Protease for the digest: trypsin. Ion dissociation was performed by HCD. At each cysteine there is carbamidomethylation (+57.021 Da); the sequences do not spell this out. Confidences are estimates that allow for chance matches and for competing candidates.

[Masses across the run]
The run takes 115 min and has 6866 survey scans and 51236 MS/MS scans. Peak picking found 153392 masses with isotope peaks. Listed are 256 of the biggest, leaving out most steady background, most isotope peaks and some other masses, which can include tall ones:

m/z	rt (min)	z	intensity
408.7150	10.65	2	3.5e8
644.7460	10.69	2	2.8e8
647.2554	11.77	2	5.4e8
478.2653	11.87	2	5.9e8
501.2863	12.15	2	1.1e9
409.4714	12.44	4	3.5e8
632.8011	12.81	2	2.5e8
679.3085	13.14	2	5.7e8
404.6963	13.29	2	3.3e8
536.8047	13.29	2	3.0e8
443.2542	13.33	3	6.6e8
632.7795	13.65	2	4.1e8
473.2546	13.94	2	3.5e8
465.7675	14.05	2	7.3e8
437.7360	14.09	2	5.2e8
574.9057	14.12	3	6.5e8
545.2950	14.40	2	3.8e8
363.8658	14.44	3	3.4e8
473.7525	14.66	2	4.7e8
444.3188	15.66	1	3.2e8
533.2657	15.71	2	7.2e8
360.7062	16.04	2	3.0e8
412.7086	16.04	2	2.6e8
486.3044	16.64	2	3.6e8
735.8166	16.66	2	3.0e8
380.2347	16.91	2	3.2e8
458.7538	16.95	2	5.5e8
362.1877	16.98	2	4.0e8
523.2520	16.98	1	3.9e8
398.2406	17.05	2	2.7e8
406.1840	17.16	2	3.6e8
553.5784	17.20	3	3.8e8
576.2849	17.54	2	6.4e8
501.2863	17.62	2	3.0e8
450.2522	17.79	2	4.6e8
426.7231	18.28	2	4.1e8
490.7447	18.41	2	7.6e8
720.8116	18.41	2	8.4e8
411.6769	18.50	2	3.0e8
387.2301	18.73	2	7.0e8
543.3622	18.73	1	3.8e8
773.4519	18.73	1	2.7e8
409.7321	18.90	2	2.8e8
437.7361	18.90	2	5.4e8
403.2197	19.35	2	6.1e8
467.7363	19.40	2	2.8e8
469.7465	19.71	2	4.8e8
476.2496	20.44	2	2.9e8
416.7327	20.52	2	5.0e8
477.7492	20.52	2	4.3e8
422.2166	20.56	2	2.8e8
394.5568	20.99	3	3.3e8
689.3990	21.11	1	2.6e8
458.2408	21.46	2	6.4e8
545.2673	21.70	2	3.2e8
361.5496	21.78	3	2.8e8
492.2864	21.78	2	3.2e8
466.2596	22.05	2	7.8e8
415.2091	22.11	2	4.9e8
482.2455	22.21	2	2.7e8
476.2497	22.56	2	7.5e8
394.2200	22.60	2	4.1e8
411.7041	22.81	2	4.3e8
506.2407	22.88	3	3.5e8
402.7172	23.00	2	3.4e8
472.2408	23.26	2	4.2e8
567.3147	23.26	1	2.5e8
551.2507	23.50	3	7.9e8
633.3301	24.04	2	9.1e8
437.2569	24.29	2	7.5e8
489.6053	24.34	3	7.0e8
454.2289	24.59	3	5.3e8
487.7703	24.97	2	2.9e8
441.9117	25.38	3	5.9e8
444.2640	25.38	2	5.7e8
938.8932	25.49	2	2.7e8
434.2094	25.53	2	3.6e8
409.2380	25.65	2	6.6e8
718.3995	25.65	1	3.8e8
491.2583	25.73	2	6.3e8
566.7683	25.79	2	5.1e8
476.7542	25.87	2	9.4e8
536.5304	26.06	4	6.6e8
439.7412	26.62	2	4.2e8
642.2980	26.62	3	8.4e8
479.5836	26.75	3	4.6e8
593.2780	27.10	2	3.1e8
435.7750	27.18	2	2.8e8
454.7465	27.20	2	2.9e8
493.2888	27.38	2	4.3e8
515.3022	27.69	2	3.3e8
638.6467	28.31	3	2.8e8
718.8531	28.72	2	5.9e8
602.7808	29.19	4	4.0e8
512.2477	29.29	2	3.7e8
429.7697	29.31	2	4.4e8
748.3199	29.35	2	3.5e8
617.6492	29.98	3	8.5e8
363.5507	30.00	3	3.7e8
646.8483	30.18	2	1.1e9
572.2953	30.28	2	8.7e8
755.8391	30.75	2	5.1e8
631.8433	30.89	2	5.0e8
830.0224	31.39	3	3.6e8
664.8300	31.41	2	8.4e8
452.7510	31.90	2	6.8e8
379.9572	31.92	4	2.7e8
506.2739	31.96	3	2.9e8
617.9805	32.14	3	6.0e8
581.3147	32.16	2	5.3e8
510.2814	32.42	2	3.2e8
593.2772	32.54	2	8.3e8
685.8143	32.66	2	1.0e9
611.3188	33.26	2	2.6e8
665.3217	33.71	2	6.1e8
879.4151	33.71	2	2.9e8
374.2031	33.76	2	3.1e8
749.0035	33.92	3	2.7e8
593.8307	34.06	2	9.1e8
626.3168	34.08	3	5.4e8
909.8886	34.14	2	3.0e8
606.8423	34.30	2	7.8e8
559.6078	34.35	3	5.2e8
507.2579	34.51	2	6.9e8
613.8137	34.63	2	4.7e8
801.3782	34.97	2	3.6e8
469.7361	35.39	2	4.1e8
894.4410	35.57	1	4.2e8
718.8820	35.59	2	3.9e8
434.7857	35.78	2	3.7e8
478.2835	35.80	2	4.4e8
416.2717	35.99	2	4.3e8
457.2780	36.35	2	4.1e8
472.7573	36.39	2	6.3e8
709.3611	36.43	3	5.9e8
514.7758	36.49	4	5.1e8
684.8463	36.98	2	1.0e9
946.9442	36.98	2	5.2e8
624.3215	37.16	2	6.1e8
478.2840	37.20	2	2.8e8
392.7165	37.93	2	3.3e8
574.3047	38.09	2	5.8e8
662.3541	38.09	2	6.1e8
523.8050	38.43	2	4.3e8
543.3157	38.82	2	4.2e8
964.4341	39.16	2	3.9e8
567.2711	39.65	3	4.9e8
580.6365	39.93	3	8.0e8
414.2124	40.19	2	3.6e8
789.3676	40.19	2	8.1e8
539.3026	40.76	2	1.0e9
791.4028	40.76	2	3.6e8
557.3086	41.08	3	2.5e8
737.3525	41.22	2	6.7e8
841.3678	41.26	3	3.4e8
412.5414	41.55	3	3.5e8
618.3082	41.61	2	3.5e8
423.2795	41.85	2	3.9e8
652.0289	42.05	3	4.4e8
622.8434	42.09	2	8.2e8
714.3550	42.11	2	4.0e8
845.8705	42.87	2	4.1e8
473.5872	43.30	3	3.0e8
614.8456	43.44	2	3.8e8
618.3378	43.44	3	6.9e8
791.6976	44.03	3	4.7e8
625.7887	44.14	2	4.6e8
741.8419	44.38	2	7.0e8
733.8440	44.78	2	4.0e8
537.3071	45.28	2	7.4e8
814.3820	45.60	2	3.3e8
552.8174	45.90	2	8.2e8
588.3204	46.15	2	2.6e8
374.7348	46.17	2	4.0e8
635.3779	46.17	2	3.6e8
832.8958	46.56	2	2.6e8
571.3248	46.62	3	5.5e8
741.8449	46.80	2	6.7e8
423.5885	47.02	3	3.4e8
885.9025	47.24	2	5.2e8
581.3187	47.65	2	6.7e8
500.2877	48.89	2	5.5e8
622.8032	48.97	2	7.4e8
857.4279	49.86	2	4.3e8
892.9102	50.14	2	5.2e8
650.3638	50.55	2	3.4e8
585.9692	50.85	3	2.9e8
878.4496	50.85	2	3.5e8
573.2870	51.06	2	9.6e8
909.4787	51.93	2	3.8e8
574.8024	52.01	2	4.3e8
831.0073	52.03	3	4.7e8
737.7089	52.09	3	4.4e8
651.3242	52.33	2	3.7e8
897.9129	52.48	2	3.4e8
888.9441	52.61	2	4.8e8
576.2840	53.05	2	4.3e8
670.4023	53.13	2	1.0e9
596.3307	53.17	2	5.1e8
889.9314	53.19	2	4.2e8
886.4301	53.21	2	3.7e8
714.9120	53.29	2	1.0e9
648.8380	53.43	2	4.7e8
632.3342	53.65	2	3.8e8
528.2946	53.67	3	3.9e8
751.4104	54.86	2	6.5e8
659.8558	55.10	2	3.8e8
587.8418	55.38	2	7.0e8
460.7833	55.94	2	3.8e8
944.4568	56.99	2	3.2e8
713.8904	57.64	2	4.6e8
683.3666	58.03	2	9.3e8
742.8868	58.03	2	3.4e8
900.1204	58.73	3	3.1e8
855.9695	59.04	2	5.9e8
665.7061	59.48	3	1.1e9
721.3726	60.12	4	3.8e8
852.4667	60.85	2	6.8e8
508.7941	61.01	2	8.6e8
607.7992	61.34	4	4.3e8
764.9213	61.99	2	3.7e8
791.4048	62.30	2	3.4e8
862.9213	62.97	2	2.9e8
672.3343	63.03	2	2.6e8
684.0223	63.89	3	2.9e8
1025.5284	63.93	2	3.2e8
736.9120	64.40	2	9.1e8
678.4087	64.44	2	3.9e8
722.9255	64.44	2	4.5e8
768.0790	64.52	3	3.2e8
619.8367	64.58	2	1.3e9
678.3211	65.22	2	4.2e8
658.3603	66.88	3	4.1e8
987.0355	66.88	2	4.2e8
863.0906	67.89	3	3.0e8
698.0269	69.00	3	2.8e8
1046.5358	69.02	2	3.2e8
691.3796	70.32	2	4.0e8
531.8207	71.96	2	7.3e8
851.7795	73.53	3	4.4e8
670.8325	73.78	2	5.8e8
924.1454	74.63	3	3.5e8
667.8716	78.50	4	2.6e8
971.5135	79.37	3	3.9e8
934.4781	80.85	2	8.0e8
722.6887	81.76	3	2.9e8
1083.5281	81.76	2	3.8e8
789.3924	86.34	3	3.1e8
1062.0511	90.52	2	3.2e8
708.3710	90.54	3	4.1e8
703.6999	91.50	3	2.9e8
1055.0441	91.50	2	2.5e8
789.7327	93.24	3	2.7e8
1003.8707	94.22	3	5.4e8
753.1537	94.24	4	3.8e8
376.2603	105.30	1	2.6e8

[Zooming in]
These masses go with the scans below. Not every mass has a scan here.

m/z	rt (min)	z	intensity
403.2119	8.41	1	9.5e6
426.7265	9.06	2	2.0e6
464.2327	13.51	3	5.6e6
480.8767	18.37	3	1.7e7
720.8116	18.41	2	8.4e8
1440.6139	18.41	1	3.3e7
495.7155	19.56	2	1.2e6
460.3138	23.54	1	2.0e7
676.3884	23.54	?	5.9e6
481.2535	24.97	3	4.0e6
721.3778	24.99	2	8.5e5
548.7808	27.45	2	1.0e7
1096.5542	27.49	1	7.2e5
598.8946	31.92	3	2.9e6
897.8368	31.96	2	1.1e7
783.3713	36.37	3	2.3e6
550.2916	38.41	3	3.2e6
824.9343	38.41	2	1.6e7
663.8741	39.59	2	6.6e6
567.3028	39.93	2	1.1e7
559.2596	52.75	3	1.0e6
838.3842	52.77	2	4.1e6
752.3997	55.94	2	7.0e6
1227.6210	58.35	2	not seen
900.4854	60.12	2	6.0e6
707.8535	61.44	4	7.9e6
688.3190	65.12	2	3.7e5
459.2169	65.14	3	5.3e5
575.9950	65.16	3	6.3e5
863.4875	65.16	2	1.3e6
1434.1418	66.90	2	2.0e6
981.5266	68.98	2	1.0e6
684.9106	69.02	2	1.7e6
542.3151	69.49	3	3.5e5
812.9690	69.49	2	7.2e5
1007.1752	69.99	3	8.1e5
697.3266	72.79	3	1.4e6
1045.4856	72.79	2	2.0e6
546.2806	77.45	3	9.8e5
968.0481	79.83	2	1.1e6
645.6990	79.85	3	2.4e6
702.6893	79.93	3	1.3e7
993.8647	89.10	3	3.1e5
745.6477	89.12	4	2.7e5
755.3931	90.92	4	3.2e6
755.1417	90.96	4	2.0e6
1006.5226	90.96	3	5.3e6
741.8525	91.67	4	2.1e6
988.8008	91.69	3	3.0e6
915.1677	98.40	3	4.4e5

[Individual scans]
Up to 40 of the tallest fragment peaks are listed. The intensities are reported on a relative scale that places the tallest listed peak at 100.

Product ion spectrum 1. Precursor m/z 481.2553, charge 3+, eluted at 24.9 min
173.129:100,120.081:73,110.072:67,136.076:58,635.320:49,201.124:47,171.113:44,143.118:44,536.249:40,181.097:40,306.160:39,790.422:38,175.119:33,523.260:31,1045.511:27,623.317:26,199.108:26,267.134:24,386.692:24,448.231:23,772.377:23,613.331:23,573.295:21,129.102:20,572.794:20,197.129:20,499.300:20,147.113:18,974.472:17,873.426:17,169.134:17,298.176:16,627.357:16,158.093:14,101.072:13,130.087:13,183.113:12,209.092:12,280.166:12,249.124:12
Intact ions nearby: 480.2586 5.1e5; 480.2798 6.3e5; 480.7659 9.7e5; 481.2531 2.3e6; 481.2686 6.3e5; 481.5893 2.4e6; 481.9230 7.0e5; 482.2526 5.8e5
Marked peaks: 110.072 imm(H); 143.118 int. VA-CO; 158.093 y1-NH3; 169.134 a2; 171.113 int. VA; 173.129 int. TV-CO; 175.119 y1; 181.097 int. PT-H2O; 183.113 int. TV-H2O; 197.129 b2; 199.108 int. PT; 201.124 int. TV; 280.166 b3-H2O; 298.176 b3; 306.160 y2; 386.692 y6++; 448.231 y12+++; 523.260 y9++; 536.249 y4; 572.794 y10++; 573.295 y10++ iso1; 623.317 y11++; 635.320 y5; 772.377 y6; 873.426 y7; 974.472 y8; 1045.511 y9
Ranked matches:
  VPTVATTHVTEMR - 0.99

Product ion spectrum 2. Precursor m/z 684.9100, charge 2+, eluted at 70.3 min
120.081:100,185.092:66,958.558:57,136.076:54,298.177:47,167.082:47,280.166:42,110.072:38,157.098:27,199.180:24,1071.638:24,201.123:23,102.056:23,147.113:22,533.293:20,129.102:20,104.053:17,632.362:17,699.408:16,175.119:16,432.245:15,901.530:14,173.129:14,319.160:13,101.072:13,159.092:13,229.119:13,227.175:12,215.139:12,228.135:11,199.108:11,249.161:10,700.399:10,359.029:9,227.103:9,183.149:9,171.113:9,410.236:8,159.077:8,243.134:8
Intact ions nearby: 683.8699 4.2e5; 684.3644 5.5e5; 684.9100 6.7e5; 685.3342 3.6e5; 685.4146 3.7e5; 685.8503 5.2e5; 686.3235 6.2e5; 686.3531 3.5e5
Marked peaks: 129.102 y1-H2O; 147.113 y1; 157.098 a2; 167.082 b2-H2O; 171.113 int. LG; 173.129 int. SI-CO; 185.092 b2; 199.180 int. IL-CO; 201.123 int. SI; 215.139 int. TI; 227.175 int. IL; 228.135 int. LGG; 280.166 b3-H2O; 298.177 b3; 319.160 y3; 432.245 y4; 533.293 y5; 632.362 y6; 901.530 y9; 958.558 y10; 1071.638 y11
Ranked matches:
  PSILGGLVVTIGDK - 0.99

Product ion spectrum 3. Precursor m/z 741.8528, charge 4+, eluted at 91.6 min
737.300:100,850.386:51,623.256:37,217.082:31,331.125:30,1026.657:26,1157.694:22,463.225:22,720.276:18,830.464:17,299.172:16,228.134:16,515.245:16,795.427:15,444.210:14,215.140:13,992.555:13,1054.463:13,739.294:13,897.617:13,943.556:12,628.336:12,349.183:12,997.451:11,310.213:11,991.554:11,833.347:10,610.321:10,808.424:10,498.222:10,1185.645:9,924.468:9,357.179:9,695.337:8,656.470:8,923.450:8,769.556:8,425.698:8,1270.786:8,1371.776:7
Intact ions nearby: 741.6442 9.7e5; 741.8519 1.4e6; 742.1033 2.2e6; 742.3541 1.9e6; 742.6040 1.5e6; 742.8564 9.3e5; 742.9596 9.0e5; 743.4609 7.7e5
Marked peaks: 217.082 b2; 228.134 int. NL; 299.172 int. NLA; 331.125 b3; 349.183 y3; 357.179 int. ENL; 425.698 y7++; 444.210 b4; 463.225 y4; 498.222 b5-NH3; 515.245 b5; 610.321 b6-H2O; 623.256 y5; 628.336 b6; 720.276 y6-NH3; 737.300 y6; 850.386 y7; 997.451 y8
Ranked matches:
  SENLALIEEVTHVLDCSGFLNCNSSR - 0.90

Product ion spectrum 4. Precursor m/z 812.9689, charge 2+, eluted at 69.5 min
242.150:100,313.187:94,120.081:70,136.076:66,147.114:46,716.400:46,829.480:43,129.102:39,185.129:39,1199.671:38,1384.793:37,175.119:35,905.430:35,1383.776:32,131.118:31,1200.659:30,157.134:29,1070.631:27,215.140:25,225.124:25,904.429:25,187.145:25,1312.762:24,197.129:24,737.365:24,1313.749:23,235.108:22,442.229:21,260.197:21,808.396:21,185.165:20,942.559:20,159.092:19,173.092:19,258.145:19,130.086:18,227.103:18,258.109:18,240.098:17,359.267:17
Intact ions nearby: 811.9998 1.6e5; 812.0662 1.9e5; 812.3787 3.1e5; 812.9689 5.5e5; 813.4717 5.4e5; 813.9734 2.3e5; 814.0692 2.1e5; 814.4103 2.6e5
Marked peaks: 129.102 y1-H2O; 130.086 y1-NH3; 147.114 y1; 157.134 int. AL-CO; 185.129 int. AL; 225.124 b2-NH3; 240.098 int. EQ-H2O; 242.150 b2; 258.109 int. EQ; 260.197 y2; 313.187 b3; 359.267 y3; 442.229 int. QALE; 716.400 y6; 829.480 y7; 942.559 y8; 1070.631 y9; 1199.671 y10; 1312.762 y11; 1383.776 y12
Ranked matches:
  LQALEQLLNNEVLK - 0.99

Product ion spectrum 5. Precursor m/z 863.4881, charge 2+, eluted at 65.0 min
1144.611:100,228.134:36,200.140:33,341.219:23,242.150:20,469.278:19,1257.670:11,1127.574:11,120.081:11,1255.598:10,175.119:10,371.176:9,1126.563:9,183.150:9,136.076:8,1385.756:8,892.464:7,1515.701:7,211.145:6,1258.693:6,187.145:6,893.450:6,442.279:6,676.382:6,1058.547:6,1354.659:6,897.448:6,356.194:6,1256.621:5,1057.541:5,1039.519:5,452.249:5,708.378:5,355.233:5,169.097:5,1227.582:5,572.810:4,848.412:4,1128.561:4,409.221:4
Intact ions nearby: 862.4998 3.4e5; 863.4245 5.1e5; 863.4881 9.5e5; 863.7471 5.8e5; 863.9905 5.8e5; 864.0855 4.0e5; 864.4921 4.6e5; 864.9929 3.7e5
Marked peaks: 120.081 imm(F); 175.119 y1; 183.150 int. IP-CO; 200.140 a2; 211.145 int. IP; 228.134 b2; 242.150 int. IQ; 341.219 b3; 355.233 int. IIQ; 409.221 y3; 469.278 b4; 572.810 y11++; 1144.611 y11; 1385.756 y13
Ranked matches:
  NIIQIPSGNGPIISFR - 0.90

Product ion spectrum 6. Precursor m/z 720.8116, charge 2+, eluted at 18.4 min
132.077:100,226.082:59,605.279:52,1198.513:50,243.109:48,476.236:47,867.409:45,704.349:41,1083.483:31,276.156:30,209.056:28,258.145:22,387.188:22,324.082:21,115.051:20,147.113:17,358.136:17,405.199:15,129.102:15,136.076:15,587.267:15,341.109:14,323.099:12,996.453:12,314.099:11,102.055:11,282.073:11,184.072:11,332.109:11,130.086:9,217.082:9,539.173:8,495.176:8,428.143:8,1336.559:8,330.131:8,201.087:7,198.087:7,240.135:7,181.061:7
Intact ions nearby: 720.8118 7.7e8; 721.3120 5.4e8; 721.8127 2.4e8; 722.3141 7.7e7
Marked peaks: 102.055 imm(E); 129.102 y1-H2O; 130.086 y1-NH3; 136.076 imm(Y); 147.113 y1; 201.087 int. EA; 217.082 int. SE; 226.082 b2-NH3; 243.109 b2; 258.145 y2-H2O; 276.156 y2; 314.099 int. DSE-H2O; 330.131 int. EAE; 332.109 int. DSE; 341.109 b3-NH3; 358.136 b3; 387.188 y3-H2O; 405.199 y3; 428.143 b4-NH3; 476.236 y4; 495.176 int. DSEY; 587.267 y5-H2O; 605.279 y5; 704.349 y6; 867.409 y7; 996.453 y8; 1083.483 y9; 1198.513 y10
Ranked matches:
  NQDSEYVEAEEK - 0.99

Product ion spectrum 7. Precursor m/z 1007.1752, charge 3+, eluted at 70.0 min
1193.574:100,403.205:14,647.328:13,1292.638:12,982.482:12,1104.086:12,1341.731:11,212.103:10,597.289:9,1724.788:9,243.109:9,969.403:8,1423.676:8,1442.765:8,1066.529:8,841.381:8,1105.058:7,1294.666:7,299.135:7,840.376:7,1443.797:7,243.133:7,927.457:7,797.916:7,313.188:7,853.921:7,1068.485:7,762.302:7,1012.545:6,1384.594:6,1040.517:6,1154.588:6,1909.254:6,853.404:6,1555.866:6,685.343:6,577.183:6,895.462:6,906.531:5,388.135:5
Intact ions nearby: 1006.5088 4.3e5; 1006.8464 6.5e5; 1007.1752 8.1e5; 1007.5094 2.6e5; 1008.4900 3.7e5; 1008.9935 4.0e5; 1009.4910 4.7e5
Marked peaks: 212.103 int. PN; 243.109 int. GQG; 243.133 int. LE; 299.135 int. PNS; 313.188 b3; 403.205 y4; 597.289 y11++; 647.328 y6; 685.343 b7; 853.404 b9-NH3; 895.462 y8; 927.457 b10; 982.482 y9; 1012.545 a11; 1040.517 b11; 1193.574 y11; 1292.638 y12; 1423.676 y13
Ranked matches:
  AQLEAATGQGILGAAGNAMVPNSTFMIGNGR as its M+2 isotope - 0.90

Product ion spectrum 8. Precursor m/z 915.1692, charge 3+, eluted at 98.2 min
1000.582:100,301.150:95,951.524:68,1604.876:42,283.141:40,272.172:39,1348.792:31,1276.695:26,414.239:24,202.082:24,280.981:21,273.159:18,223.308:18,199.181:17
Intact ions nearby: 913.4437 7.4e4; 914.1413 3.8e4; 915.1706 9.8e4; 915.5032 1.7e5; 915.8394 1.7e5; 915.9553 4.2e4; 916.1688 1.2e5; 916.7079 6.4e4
Marked peaks: 202.082 b2; 273.159 a3; 283.141 b3-H2O; 301.150 b3; 414.239 b4; 951.524 y16++; 1000.582 y8; 1276.695 b23-NH3++; 1604.876 y13
Ranked matches:
  NSVIISDLPSLAEQYLPFHAFLLR - 0.90

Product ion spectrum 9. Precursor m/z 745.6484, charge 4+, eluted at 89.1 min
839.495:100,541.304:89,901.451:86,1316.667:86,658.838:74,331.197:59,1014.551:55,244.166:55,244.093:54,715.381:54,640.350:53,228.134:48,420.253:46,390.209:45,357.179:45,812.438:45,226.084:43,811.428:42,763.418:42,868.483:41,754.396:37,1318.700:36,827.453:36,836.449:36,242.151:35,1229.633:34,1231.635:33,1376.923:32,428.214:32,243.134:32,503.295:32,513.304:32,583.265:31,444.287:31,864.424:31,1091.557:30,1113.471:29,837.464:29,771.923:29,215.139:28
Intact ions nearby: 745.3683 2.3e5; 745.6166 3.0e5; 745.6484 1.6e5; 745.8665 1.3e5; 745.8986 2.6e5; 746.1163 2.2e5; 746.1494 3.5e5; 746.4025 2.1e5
Marked peaks: 215.139 int. TL; 226.084 int. EN-H2O; 228.134 int. NL; 242.151 int. QL; 243.134 int. IE; 244.093 int. EN; 357.179 int. IEN; 390.209 y3; 428.214 b4; 503.295 y4; 513.304 a5; 541.304 b5; 640.350 y5; 658.838 y11++; 715.381 y12++; 754.396 y6; 763.418 y13-NH3++; 771.923 y13++; 901.451 y7; 1014.551 y8; 1229.633 y10; 1316.667 y11
Ranked matches:
  AIENLPIENESVQLISNTLFNHLTNR - 0.90

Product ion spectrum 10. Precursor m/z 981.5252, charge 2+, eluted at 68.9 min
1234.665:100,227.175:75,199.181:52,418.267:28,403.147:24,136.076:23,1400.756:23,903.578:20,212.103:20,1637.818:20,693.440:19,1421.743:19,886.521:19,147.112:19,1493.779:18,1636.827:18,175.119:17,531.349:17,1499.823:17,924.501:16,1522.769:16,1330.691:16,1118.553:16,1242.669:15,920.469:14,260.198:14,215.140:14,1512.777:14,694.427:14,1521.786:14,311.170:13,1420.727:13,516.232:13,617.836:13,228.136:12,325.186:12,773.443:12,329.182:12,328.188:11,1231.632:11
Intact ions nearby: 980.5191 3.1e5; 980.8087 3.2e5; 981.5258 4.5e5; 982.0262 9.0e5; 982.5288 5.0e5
Marked peaks: 136.076 imm(Y); 147.112 y1; 199.181 a2; 212.103 int. PN; 227.175 b2; 260.198 y2; 311.170 int. PNV; 328.188 int. LVD; 403.147 int. DTGE; 418.267 y4; 531.349 y5; 617.836 y11++; 924.501 y8; 1234.665 y11; 1420.727 y13; 1421.743 y13 iso1; 1521.786 y14; 1636.827 y15; 1637.818 y15 iso1
Ranked matches:
  ILVDTGEPNVTEYISALK - 0.99

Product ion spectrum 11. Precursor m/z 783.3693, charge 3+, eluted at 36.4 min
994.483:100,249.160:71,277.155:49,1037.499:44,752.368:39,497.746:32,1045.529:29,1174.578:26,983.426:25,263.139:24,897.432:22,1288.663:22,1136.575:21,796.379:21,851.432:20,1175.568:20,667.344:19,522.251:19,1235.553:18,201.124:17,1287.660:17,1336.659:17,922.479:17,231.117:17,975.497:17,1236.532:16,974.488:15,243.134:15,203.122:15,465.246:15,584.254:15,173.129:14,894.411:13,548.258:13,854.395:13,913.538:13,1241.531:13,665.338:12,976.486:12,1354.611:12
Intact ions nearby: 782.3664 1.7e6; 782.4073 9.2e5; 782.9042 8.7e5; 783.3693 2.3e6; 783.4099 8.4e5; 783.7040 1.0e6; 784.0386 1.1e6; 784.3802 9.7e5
Marked peaks: 465.246 y5; 497.746 y10++; 584.254 b7; 667.344 y7; 796.379 y8; 854.395 b11; 897.432 y9; 976.486 y10-H2O; 983.426 b12; 994.483 y10; 1241.531 b15; 1354.611 b16
Ranked matches:
  AGFGGHGAGAAENSGLPTETTGFGGK - 0.90

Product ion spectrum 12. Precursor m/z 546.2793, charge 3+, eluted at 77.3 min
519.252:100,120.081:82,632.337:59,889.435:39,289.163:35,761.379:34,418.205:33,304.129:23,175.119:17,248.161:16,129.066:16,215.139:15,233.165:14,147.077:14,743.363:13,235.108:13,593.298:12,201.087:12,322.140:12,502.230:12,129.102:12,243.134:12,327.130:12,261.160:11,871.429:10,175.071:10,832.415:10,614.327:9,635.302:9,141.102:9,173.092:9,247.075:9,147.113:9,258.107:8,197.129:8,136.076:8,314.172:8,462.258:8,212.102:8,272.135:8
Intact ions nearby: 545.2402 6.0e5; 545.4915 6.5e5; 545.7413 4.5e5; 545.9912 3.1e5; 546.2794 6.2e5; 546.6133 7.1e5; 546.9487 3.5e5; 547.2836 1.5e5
Marked peaks: 120.081 imm(F); 129.066 int. GA; 147.077 a2; 173.092 int. EA-CO; 175.071 b2; 175.119 y1; 197.129 int. LT-H2O; 201.087 int. EA; 215.139 int. LT; 233.165 int. FI-CO; 235.108 int. SF; 243.134 int. IE; 258.107 int. GAE; 261.160 int. FI; 272.135 y2-NH3; 289.163 y2; 304.129 b3-H2O; 314.172 int. IEA; 322.140 b3; 418.205 y3; 502.230 y4-NH3; 519.252 y4; 593.298 y11-NH3++; 614.327 y5-H2O; 632.337 y5; 635.302 b6; 743.363 y6-H2O; 761.379 y6; 832.415 y7; 871.429 y8-H2O; 889.435 y8
Ranked matches:
  SSFIEALGAELTENR - 0.99

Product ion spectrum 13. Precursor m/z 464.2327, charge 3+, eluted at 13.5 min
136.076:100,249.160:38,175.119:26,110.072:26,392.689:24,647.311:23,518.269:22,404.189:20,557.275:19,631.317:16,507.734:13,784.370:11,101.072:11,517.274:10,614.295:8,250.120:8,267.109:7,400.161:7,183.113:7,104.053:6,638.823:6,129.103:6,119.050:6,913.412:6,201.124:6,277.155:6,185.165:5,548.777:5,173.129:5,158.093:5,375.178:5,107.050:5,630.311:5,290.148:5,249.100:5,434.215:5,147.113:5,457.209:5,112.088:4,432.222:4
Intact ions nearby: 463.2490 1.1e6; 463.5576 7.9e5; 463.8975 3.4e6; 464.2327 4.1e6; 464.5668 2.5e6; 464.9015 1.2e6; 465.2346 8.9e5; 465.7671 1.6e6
Marked peaks: 101.072 imm(Q); 112.088 imm(R-NH3); 136.076 imm(Y); 158.093 y1-NH3; 175.119 y1; 250.120 a2; 290.148 y2; 404.189 y3; 434.215 b3; 517.274 y4; 548.777 y9-NH3++; 630.311 y10-NH3++; 631.317 y5; 638.823 y10++
Ranked matches:
  NYRPTQNLNDR - 0.99
Probable second peptide in the scan: YIVTEHEGSQAR (3+, m/z 463.90): 277.155 b2; 518.269 y5; 647.311 y6; 784.370 y7; 913.412 y8

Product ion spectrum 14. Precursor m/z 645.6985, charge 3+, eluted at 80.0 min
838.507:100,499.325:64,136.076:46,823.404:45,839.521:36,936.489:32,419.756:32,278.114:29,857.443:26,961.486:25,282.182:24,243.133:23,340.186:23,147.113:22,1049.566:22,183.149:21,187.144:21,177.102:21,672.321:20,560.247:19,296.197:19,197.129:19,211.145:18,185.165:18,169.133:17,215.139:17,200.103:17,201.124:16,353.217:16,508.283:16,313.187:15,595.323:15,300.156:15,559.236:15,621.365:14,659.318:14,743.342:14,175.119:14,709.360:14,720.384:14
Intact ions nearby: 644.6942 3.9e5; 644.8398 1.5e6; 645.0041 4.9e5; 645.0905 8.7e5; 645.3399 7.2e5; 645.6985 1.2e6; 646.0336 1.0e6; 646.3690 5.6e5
Marked peaks: 147.113 y1; 201.124 y2-NH3; 282.182 int. PAL; 313.187 int. LAQ; 340.186 int. PLE; 353.217 int. PALA; 419.756 y8++; 499.325 y5; 559.236 b5; 621.365 int. PLEPAL; 672.321 b6; 838.507 y8
Ranked matches:
  DSNLELLAQLPLEPALAK - 0.90
Probable second peptide in the scan: YNLPVVTVIINNSGIYR (3+, m/z 645.70): 175.119 y1; 278.114 b2; 595.323 y5; 709.360 y6; 823.404 y7; 936.489 y8

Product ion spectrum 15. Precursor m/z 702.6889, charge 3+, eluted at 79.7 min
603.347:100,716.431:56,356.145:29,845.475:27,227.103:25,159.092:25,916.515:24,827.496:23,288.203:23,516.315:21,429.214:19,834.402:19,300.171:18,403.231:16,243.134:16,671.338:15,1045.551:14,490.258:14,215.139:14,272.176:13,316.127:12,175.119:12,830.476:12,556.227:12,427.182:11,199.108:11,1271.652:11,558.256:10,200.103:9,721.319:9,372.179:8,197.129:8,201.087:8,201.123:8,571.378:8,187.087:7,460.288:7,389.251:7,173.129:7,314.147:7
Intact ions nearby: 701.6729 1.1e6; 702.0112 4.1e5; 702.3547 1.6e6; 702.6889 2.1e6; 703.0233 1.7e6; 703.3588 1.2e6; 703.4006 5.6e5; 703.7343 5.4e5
Marked peaks: 175.119 y1; 200.103 b2; 288.203 y2; 389.251 y3; 460.288 y4; 830.476 y7
Ranked matches:
  AQINSVIMCMQEQLATIR - 0.90
Probable second peptide in the scan: IWELEYPEEAEISLDRL (3+, m/z 702.36): 300.171 b2; 403.231 y3; 429.214 b3; 516.315 y4; 603.347 y5; 671.338 b5; 716.431 y6; 834.402 b6; 845.475 y7; 916.515 y8; 1045.551 y9; 1271.652 y11

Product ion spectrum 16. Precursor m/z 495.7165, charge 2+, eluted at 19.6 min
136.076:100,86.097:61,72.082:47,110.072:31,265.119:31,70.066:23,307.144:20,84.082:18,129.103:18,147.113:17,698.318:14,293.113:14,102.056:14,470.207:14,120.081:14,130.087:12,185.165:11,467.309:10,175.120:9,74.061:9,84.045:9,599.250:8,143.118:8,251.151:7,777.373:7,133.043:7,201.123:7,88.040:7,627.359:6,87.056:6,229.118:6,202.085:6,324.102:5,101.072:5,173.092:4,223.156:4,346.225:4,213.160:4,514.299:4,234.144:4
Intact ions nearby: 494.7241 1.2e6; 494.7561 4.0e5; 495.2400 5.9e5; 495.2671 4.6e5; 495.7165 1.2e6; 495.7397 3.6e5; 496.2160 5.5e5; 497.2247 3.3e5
Marked peaks: 72.082 imm(V); 84.045 imm(E-H2O); 84.082 imm(K-NH3); 102.056 imm(E); 129.103 y1-H2O; 130.087 y1-NH3; 133.043 imm(C(cam)); 136.076 imm(Y); 147.113 y1; 201.123 int. EV-CO; 229.118 int. EV; 265.119 a2; 293.113 b2; 307.144 y2; 324.102 int. YC; 470.207 y3; 599.250 y4; 698.318 y5
Ranked matches:
  YEVEYCK - 0.99

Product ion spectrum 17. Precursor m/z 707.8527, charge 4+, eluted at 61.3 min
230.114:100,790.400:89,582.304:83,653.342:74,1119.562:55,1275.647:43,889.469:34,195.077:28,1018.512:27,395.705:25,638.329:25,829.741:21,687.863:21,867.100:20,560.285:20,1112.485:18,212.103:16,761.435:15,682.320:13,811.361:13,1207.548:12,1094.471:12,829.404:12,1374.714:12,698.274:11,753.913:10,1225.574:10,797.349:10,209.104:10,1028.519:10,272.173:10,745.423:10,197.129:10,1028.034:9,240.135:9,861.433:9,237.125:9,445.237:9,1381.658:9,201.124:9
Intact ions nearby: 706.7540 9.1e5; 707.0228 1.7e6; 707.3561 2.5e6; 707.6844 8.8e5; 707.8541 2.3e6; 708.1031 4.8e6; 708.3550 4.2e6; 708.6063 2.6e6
Marked peaks: 201.124 int. SL; 209.104 int. HA; 212.103 b2-H2O; 230.114 b2; 395.705 y6++; 445.237 y7++; 560.285 y9++; 582.304 y4; 638.329 y11++; 653.342 y5; 687.863 y12++; 790.400 y6; 829.404 y22+++; 829.741 y22+++ iso1; 867.100 y23+++; 889.469 y7; 1018.512 y8; 1119.562 y9; 1275.647 y11; 1374.714 y12
Ranked matches:
  TQIDSTQHEVDSLVGVTEVHAPFYR - 0.90

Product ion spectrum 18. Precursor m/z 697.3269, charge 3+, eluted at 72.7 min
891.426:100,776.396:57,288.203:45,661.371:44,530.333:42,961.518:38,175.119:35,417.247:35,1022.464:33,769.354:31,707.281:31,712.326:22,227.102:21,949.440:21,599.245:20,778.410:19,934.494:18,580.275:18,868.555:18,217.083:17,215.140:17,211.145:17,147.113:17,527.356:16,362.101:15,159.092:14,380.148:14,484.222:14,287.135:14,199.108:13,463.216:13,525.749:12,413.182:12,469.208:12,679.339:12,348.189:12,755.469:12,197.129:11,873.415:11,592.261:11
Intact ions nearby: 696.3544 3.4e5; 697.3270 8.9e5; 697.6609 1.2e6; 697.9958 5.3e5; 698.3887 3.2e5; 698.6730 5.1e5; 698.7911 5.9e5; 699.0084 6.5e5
Marked peaks: 159.092 imm(W); 175.119 y1; 199.108 int. PT; 211.145 b2; 227.102 int. PE; 288.203 y2; 362.101 int. MDD; 413.182 int. PEW; 417.247 y3; 484.222 int. PEWA; 530.333 y4; 599.245 int. PEWAD; 661.371 y5; 712.326 b6; 769.354 b7; 776.396 y6; 873.415 y7-H2O; 891.426 y7; 949.440 b9-H2O; 1022.464 y8
Ranked matches:
  LPEWADGPTTMDDMIELR - 0.99

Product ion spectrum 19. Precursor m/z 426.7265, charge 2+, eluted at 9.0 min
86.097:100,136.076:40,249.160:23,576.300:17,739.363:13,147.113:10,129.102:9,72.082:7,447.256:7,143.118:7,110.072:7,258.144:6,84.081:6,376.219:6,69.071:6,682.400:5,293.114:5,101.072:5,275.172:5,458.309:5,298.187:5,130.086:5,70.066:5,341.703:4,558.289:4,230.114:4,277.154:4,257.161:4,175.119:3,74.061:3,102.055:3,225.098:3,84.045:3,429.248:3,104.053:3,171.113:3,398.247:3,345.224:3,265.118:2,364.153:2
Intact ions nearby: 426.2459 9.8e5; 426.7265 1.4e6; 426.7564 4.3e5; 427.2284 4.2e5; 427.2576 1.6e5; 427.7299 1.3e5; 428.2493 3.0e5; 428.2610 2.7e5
Marked peaks: 74.061 imm(T); 84.045 imm(E-H2O); 84.081 imm(K-NH3); 86.097 imm(L/I); 101.072 imm(Q); 102.055 imm(E); 129.102 y1-H2O; 130.086 y1-NH3; 136.076 imm(Y); 147.113 y1; 230.114 int. TQ; 249.160 a2; 257.161 y2-H2O; 258.144 y2-NH3; 265.118 int. YE-CO; 275.172 y2; 277.154 b2; 293.114 int. YE; 364.153 int. YEA; 376.219 y3; 429.248 y4-H2O; 447.256 y4; 558.289 y5-H2O; 576.300 y5; 739.363 y6
Ranked matches:
  IYEATQK - 0.99

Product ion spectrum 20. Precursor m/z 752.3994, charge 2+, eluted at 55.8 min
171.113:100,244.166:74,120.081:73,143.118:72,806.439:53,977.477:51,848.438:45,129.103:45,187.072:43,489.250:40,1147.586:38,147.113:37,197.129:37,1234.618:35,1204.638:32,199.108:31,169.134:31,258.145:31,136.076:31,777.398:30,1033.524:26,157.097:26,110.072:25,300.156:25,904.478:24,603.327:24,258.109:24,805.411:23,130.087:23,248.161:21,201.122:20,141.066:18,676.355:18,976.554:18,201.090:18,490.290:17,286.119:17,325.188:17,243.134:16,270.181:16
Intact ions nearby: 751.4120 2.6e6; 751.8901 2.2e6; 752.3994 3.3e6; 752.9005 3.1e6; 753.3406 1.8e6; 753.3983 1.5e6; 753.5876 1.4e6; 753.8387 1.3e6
Marked peaks: 129.103 a2; 130.087 y1-NH3; 147.113 y1; 157.097 b2; 248.161 y2; 258.145 int. GLS; 270.181 b3; 300.156 int. GLE; 490.290 y4; 676.355 y6; 777.398 y7; 848.438 y8; 977.477 y9; 1147.586 y11; 1234.618 y12
Ranked matches:
  VGLSGLEATADEITK - 0.99

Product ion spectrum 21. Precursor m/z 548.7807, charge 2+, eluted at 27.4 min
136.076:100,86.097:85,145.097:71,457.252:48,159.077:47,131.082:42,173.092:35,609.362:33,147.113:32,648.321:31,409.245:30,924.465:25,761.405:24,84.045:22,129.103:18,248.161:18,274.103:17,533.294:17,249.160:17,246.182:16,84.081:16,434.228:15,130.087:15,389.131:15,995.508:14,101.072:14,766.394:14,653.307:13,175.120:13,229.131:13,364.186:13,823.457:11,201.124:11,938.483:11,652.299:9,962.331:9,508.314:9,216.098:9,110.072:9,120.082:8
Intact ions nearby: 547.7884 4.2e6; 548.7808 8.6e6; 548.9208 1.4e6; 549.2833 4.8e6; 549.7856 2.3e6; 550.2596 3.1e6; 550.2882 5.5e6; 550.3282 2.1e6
Marked peaks: 84.081 imm(K-NH3); 129.103 y1-H2O; 130.087 y1-NH3; 131.082 a2; 136.076 imm(Y); 147.113 y1; 159.077 b2; 201.124 int. VT; 246.182 y2; 274.103 b3; 364.186 int. TVY; 389.131 b4; 409.245 y3; 508.314 y4; 609.362 y5; 823.457 y7; 938.483 y8; 995.508 y9
Ranked matches:
  TGDDVTVYVK - 0.99

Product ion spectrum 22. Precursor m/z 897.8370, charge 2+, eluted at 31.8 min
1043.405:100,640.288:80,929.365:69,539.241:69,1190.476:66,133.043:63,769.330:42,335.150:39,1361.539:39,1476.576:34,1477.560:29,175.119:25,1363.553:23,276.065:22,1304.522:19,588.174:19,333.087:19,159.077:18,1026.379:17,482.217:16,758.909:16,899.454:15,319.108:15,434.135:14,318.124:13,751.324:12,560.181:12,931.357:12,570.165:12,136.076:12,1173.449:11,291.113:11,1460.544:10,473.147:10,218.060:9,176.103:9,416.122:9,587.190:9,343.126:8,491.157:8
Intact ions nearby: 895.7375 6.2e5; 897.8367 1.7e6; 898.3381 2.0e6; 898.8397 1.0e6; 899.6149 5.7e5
Marked peaks: 133.043 imm(C(cam)); 159.077 b2; 175.119 y1; 218.060 int. GC; 276.065 int. CD; 291.113 a3; 318.124 y2-NH3; 319.108 b3; 333.087 int. GCD; 335.150 y2; 416.122 b4-H2O; 434.135 b4; 473.147 b5-H2O; 482.217 y3; 491.157 b5; 539.241 y4; 587.190 b6-H2O; 588.174 b6-NH3; 640.288 y5; 751.324 y6-H2O; 769.330 y6; 929.365 y7; 1026.379 y8-NH3; 1043.405 y8; 1173.449 y9-NH3; 1190.476 y9; 1304.522 y10; 1361.539 y11; 1476.576 y12
Ranked matches:
  TGCDGNFNCETGFCR - 0.99

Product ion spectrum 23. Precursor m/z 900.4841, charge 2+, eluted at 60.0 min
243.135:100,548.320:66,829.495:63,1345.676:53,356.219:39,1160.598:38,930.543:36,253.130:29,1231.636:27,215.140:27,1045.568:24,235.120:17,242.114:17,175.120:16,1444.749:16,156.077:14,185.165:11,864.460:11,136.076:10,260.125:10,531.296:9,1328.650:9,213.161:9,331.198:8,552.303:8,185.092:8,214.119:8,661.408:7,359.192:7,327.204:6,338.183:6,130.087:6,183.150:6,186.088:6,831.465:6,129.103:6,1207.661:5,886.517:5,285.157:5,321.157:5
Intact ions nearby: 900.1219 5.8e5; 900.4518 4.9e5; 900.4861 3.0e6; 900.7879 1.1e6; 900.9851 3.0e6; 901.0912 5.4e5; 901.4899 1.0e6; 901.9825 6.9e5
Marked peaks: 136.076 imm(Y); 175.120 y1; 185.165 int. IV-CO; 186.088 int. NA; 213.161 int. IV; 214.119 int. VN; 215.140 a2; 243.135 b2; 285.157 int. VNA; 321.157 y2-NH3; 327.204 int. IVN; 338.183 y2; 356.219 b3; 531.296 y4-NH3; 548.320 y4; 552.303 b5-NH3; 661.408 y5; 829.495 y7; 930.543 y8; 1045.568 y9; 1160.598 y10; 1231.636 y11; 1328.650 y12-NH3; 1345.676 y12; 1444.749 y13
Ranked matches:
  LEIVNADDTPALPIYR - 0.99

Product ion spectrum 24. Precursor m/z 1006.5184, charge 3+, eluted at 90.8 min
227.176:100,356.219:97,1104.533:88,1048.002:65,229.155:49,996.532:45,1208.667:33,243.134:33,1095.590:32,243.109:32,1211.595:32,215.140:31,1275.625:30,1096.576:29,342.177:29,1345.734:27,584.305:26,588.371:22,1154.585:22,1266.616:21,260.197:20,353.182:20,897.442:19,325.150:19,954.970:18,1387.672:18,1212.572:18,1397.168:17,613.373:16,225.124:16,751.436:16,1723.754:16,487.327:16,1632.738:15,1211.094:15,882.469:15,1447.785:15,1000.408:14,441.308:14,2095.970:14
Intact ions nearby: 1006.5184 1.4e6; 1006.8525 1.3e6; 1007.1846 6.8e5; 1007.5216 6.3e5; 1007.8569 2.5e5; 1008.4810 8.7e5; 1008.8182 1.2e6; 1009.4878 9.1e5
Marked peaks: 215.140 int. IE-CO; 225.124 int. IE-H2O; 227.176 b2; 243.109 int. QN; 243.134 int. IE; 260.197 y2; 342.177 int. QNV; 356.219 b3; 487.327 y4; 588.371 y5; 751.436 y6; 882.469 y7; 897.442 y15++; 954.970 y16++; 996.532 y8; 1048.002 y18++; 1095.590 y9; 1104.533 y19++; 1208.667 y10; 1211.094 y21++; 1211.595 y21++ iso1; 1266.616 y22-NH3++; 1345.734 y11; 1387.672 y24-NH3++
Ranked matches:
  LIEIQNVLGEDMDTTHLVNMYTNLLK - 0.99

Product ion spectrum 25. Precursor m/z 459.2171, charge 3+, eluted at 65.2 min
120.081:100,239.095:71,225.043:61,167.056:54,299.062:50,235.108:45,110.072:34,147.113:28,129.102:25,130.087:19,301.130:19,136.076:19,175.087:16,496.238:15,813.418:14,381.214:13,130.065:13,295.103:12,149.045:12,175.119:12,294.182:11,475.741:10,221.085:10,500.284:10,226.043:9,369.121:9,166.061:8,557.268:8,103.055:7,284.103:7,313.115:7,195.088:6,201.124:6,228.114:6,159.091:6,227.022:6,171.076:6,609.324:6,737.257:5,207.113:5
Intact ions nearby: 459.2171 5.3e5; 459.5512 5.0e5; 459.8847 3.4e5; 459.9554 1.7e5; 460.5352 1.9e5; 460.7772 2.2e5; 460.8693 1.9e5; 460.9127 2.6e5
Marked peaks: 110.072 imm(H); 120.081 imm(F); 129.102 y1-H2O; 130.087 y1-NH3; 136.076 imm(Y); 147.113 y1; 195.088 int. HG; 235.108 a2; 294.182 y2; 301.130 int. YH; 381.214 y3; 475.741 y8++; 496.238 y4; 557.268 y9++; 609.324 y5; 813.418 y7
Ranked matches:
  DFYHGFIDSFK - 0.99

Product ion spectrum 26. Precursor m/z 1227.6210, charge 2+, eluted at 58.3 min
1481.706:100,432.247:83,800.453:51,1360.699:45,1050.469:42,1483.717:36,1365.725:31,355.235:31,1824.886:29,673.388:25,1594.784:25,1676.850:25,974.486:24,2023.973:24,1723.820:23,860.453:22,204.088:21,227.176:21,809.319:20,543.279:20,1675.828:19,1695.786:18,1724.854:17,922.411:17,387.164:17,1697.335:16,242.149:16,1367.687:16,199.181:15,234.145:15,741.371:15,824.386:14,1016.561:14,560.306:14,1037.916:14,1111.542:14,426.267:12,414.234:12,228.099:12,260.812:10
Marked peaks: 199.181 a2; 227.176 b2; 234.145 y2; 242.149 int. LQ; 355.235 b3; 414.234 y4-H2O; 426.267 b4; 432.247 y4; 543.279 y5-NH3; 560.306 y5; 673.388 y6; 860.453 b8; 974.486 y8; 1111.542 y9; 1481.706 y13; 1594.784 y14; 1723.820 y15; 1824.886 y16
Ranked matches:
  LLQAGFTELPESGHWDIQPTSK - 0.99

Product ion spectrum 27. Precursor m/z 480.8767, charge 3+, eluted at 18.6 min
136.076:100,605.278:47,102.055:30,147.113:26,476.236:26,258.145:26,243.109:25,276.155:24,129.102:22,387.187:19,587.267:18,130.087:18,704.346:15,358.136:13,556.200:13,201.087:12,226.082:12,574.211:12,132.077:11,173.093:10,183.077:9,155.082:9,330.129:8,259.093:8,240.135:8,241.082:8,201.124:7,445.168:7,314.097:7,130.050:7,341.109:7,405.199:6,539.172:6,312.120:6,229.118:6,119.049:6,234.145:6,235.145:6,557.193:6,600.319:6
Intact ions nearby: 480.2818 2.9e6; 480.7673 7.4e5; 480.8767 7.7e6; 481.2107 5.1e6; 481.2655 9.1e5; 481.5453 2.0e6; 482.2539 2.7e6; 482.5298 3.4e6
Same neutral mass as scan 6, at another charge and at about the same time. Shared peaks include scan 6's b2, b3, y1, y2, y3, y4, y5 and y6.
Marked peaks: 102.055 imm(E); 129.102 y1-H2O; 130.087 y1-NH3; 136.076 imm(Y); 147.113 y1; 173.093 int. EA-CO; 183.077 int. EA-H2O; 201.087 int. EA; 201.124 int. VE-CO; 226.082 b2-NH3; 229.118 int. VE; 241.082 int. EE-H2O; 243.109 b2; 258.145 y2-H2O; 259.093 int. EE; 276.155 y2; 312.120 int. EAE-H2O; 330.129 int. EAE; 341.109 b3-NH3; 358.136 b3; 387.187 y3-H2O; 405.199 y3; 445.168 b4; 476.236 y4; 556.200 b5-H2O; 574.211 b5; 587.267 y5-H2O; 605.278 y5; 704.346 y6
Ranked matches:
  NQDSEYVEAEEK - 0.99

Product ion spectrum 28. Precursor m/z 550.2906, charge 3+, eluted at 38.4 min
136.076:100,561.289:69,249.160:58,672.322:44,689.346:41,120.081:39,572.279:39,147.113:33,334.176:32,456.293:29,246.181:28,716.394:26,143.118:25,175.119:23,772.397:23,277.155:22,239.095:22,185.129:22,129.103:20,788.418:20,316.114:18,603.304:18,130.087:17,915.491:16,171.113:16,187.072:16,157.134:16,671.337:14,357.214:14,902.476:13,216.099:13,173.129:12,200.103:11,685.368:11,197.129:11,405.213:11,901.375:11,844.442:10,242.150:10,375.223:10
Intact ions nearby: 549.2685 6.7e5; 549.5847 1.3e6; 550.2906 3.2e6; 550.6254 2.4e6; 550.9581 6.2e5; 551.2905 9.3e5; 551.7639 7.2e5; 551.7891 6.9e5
Marked peaks: 129.103 y1-H2O; 130.087 y1-NH3; 136.076 imm(Y); 143.118 int. GI-CO; 147.113 y1; 157.134 int. IA-CO; 171.113 int. GI; 185.129 int. IA; 187.072 int. GE; 200.103 int. AGA; 216.099 int. TN; 242.150 int. GIA; 246.181 y2; 249.160 a2; 277.155 b2; 316.114 int. GEE; 334.176 b3; 357.214 y3-H2O; 375.223 y3; 405.213 int. YGIA; 561.289 y5; 671.337 y6-H2O; 672.322 y6-NH3; 689.346 y6; 788.418 y7
Ranked matches:
  LYGIAGATNVQGEEVK - 0.99

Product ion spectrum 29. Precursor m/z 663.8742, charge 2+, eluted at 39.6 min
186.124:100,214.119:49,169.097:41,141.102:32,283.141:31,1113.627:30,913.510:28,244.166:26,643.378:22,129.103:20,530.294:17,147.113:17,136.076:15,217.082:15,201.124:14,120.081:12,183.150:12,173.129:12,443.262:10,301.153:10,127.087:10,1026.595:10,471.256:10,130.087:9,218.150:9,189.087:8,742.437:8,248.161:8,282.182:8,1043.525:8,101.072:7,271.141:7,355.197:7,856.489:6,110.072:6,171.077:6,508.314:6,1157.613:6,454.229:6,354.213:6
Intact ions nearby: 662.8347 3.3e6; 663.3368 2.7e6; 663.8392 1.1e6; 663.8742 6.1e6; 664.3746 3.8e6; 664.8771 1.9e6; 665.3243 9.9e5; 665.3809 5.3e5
Marked peaks: 101.072 imm(Q); 129.103 y1-H2O; 130.087 y1-NH3; 147.113 y1; 173.129 int. SL-CO; 186.124 a2; 201.124 int. SL; 214.119 b2; 244.166 y2; 271.141 int. GNV; 283.141 b3-H2O; 301.153 b3; 354.213 y3-H2O; 355.197 y3-NH3; 443.262 y4; 454.229 b5-NH3; 471.256 b5; 530.294 y5; 643.378 y6; 856.489 y8; 913.510 y9; 1026.595 y10; 1113.627 y11
Ranked matches:
  NVSLGNVISAQPK - 0.99

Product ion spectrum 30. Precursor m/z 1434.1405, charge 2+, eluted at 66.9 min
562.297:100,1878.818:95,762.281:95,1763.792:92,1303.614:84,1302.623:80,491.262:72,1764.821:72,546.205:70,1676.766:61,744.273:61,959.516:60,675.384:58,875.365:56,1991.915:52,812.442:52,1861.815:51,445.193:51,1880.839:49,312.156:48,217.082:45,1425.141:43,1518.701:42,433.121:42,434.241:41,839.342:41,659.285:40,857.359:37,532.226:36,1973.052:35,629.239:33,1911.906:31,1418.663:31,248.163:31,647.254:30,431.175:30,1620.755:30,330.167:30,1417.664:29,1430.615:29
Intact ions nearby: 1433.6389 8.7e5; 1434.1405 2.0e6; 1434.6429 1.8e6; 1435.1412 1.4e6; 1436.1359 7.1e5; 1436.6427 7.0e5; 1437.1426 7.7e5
Marked peaks: 217.082 b2; 248.163 y2; 312.156 b3-H2O; 330.167 b3; 431.175 int. LDSD; 433.121 int. DSDD; 434.241 y3; 445.193 b4; 491.262 y4; 532.226 b5; 562.297 y5; 629.239 b6-H2O; 647.254 b6; 675.384 y6; 744.273 b7-H2O; 762.281 b7; 812.442 y7; 857.359 b8-H2O; 875.365 b8; 959.516 y8; 1302.623 y12; 1417.664 y13; 1418.663 y13 iso1; 1518.701 y14; 1676.766 y16; 1763.792 y17; 1861.815 y18-NH3; 1878.818 y18; 1991.915 y19
Ranked matches:
  DTLDSDDLLDSGTTDGNGDFHLAGWTK as its M+1 isotope - 0.99

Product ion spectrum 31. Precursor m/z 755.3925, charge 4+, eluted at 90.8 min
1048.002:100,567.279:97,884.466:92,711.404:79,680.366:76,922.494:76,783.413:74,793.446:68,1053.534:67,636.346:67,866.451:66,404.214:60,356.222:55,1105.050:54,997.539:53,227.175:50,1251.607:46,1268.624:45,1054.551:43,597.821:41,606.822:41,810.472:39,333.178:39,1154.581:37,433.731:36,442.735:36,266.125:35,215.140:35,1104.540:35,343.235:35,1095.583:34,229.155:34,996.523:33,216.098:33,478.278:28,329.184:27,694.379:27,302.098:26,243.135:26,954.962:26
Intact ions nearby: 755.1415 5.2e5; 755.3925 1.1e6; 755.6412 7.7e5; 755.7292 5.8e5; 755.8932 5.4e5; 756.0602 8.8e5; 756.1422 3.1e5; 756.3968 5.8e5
Marked peaks: 227.175 b2; 302.098 int. GED; 329.184 int. TNL; 356.222 b3; 694.379 b6-NH3; 711.404 b6; 793.446 b7-NH3; 810.472 b7; 954.962 y16++; 996.523 y8; 1048.002 y18++; 1095.583 y9; 1104.540 y19++; 1105.050 y19++ iso1
Ranked matches:
  LIEIQNVLGEDMDTTHLVNMYTNLLK as its M+1 isotope - 0.90

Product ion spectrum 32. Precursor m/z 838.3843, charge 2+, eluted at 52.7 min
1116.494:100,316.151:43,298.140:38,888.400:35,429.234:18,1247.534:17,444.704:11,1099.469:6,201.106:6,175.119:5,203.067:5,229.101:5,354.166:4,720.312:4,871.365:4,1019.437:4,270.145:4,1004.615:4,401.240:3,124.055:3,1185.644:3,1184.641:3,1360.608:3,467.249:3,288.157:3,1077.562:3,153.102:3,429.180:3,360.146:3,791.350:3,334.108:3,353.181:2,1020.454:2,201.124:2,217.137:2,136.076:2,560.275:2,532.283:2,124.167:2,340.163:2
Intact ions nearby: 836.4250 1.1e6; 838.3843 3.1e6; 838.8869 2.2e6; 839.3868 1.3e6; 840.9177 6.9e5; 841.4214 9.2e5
Marked peaks: 175.119 y1; 201.106 int. MP-CO; 201.124 int. SL; 203.067 b2; 229.101 int. MP; 288.157 a3; 298.140 b3-H2O; 316.151 b3; 340.163 int. PAGN; 401.240 a4; 429.234 b4; 444.704 y8++; 532.283 a5; 560.275 b5; 720.312 y6; 791.350 y7; 871.365 y8-NH3; 888.400 y8; 1019.437 y9; 1099.469 y10-NH3; 1116.494 y10; 1247.534 y11; 1360.608 y12
Ranked matches:
  DSLLMPMPAGNMNER - 0.99

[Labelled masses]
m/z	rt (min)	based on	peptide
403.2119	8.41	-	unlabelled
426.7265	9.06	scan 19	IYEATQK
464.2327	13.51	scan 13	NYRPTQNLNDR
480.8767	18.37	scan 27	NQDSEYVEAEEK
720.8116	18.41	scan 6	NQDSEYVEAEEK
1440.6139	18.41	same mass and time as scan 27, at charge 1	NQDSEYVEAEEK
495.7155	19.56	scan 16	YEVEYCK
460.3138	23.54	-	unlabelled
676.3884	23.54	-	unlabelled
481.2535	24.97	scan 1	VPTVATTHVTEMR
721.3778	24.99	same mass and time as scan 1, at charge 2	VPTVATTHVTEMR
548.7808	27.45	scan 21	TGDDVTVYVK
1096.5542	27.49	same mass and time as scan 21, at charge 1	TGDDVTVYVK
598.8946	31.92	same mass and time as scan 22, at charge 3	TGCDGNFNCETGFCR
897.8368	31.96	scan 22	TGCDGNFNCETGFCR
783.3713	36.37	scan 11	AGFGGHGAGAAENSGLPTETTGFGGK
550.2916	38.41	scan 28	LYGIAGATNVQGEEVK
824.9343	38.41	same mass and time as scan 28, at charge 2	LYGIAGATNVQGEEVK
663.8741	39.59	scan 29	NVSLGNVISAQPK
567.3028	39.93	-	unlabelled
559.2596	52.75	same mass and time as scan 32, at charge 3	DSLLMPMPAGNMNER
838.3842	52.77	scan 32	DSLLMPMPAGNMNER
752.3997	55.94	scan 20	VGLSGLEATADEITK
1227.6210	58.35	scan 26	LLQAGFTELPESGHWDIQPTSK
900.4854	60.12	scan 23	LEIVNADDTPALPIYR
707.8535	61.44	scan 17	TQIDSTQHEVDSLVGVTEVHAPFYR
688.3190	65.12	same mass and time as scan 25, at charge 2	DFYHGFIDSFK
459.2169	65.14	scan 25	DFYHGFIDSFK
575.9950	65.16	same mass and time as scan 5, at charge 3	NIIQIPSGNGPIISFR
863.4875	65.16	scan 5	NIIQIPSGNGPIISFR
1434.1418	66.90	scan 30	DTLDSDDLLDSGTTDGNGDFHLAGWTK as its M+1 isotope
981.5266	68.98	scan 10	ILVDTGEPNVTEYISALK
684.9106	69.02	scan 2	PSILGGLVVTIGDK
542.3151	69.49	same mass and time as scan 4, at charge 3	LQALEQLLNNEVLK
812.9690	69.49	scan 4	LQALEQLLNNEVLK
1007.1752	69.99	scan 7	AQLEAATGQGILGAAGNAMVPNSTFMIGNGR as its M+2 isotope
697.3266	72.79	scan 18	LPEWADGPTTMDDMIELR
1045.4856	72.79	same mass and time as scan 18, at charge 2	LPEWADGPTTMDDMIELR
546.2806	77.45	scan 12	SSFIEALGAELTENR
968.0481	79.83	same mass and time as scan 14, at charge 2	DSNLELLAQLPLEPALAK
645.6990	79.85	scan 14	DSNLELLAQLPLEPALAK
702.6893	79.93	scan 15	AQINSVIMCMQEQLATIR
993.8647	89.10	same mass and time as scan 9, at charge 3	AIENLPIENESVQLISNTLFNHLTNR
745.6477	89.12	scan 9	AIENLPIENESVQLISNTLFNHLTNR
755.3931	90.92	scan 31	LIEIQNVLGEDMDTTHLVNMYTNLLK as its M+1 isotope
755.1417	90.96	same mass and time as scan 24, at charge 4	LIEIQNVLGEDMDTTHLVNMYTNLLK
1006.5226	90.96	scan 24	LIEIQNVLGEDMDTTHLVNMYTNLLK
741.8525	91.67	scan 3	SENLALIEEVTHVLDCSGFLNCNSSR
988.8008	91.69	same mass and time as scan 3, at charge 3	SENLALIEEVTHVLDCSGFLNCNSSR
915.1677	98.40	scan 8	NSVIISDLPSLAEQYLPFHAFLLR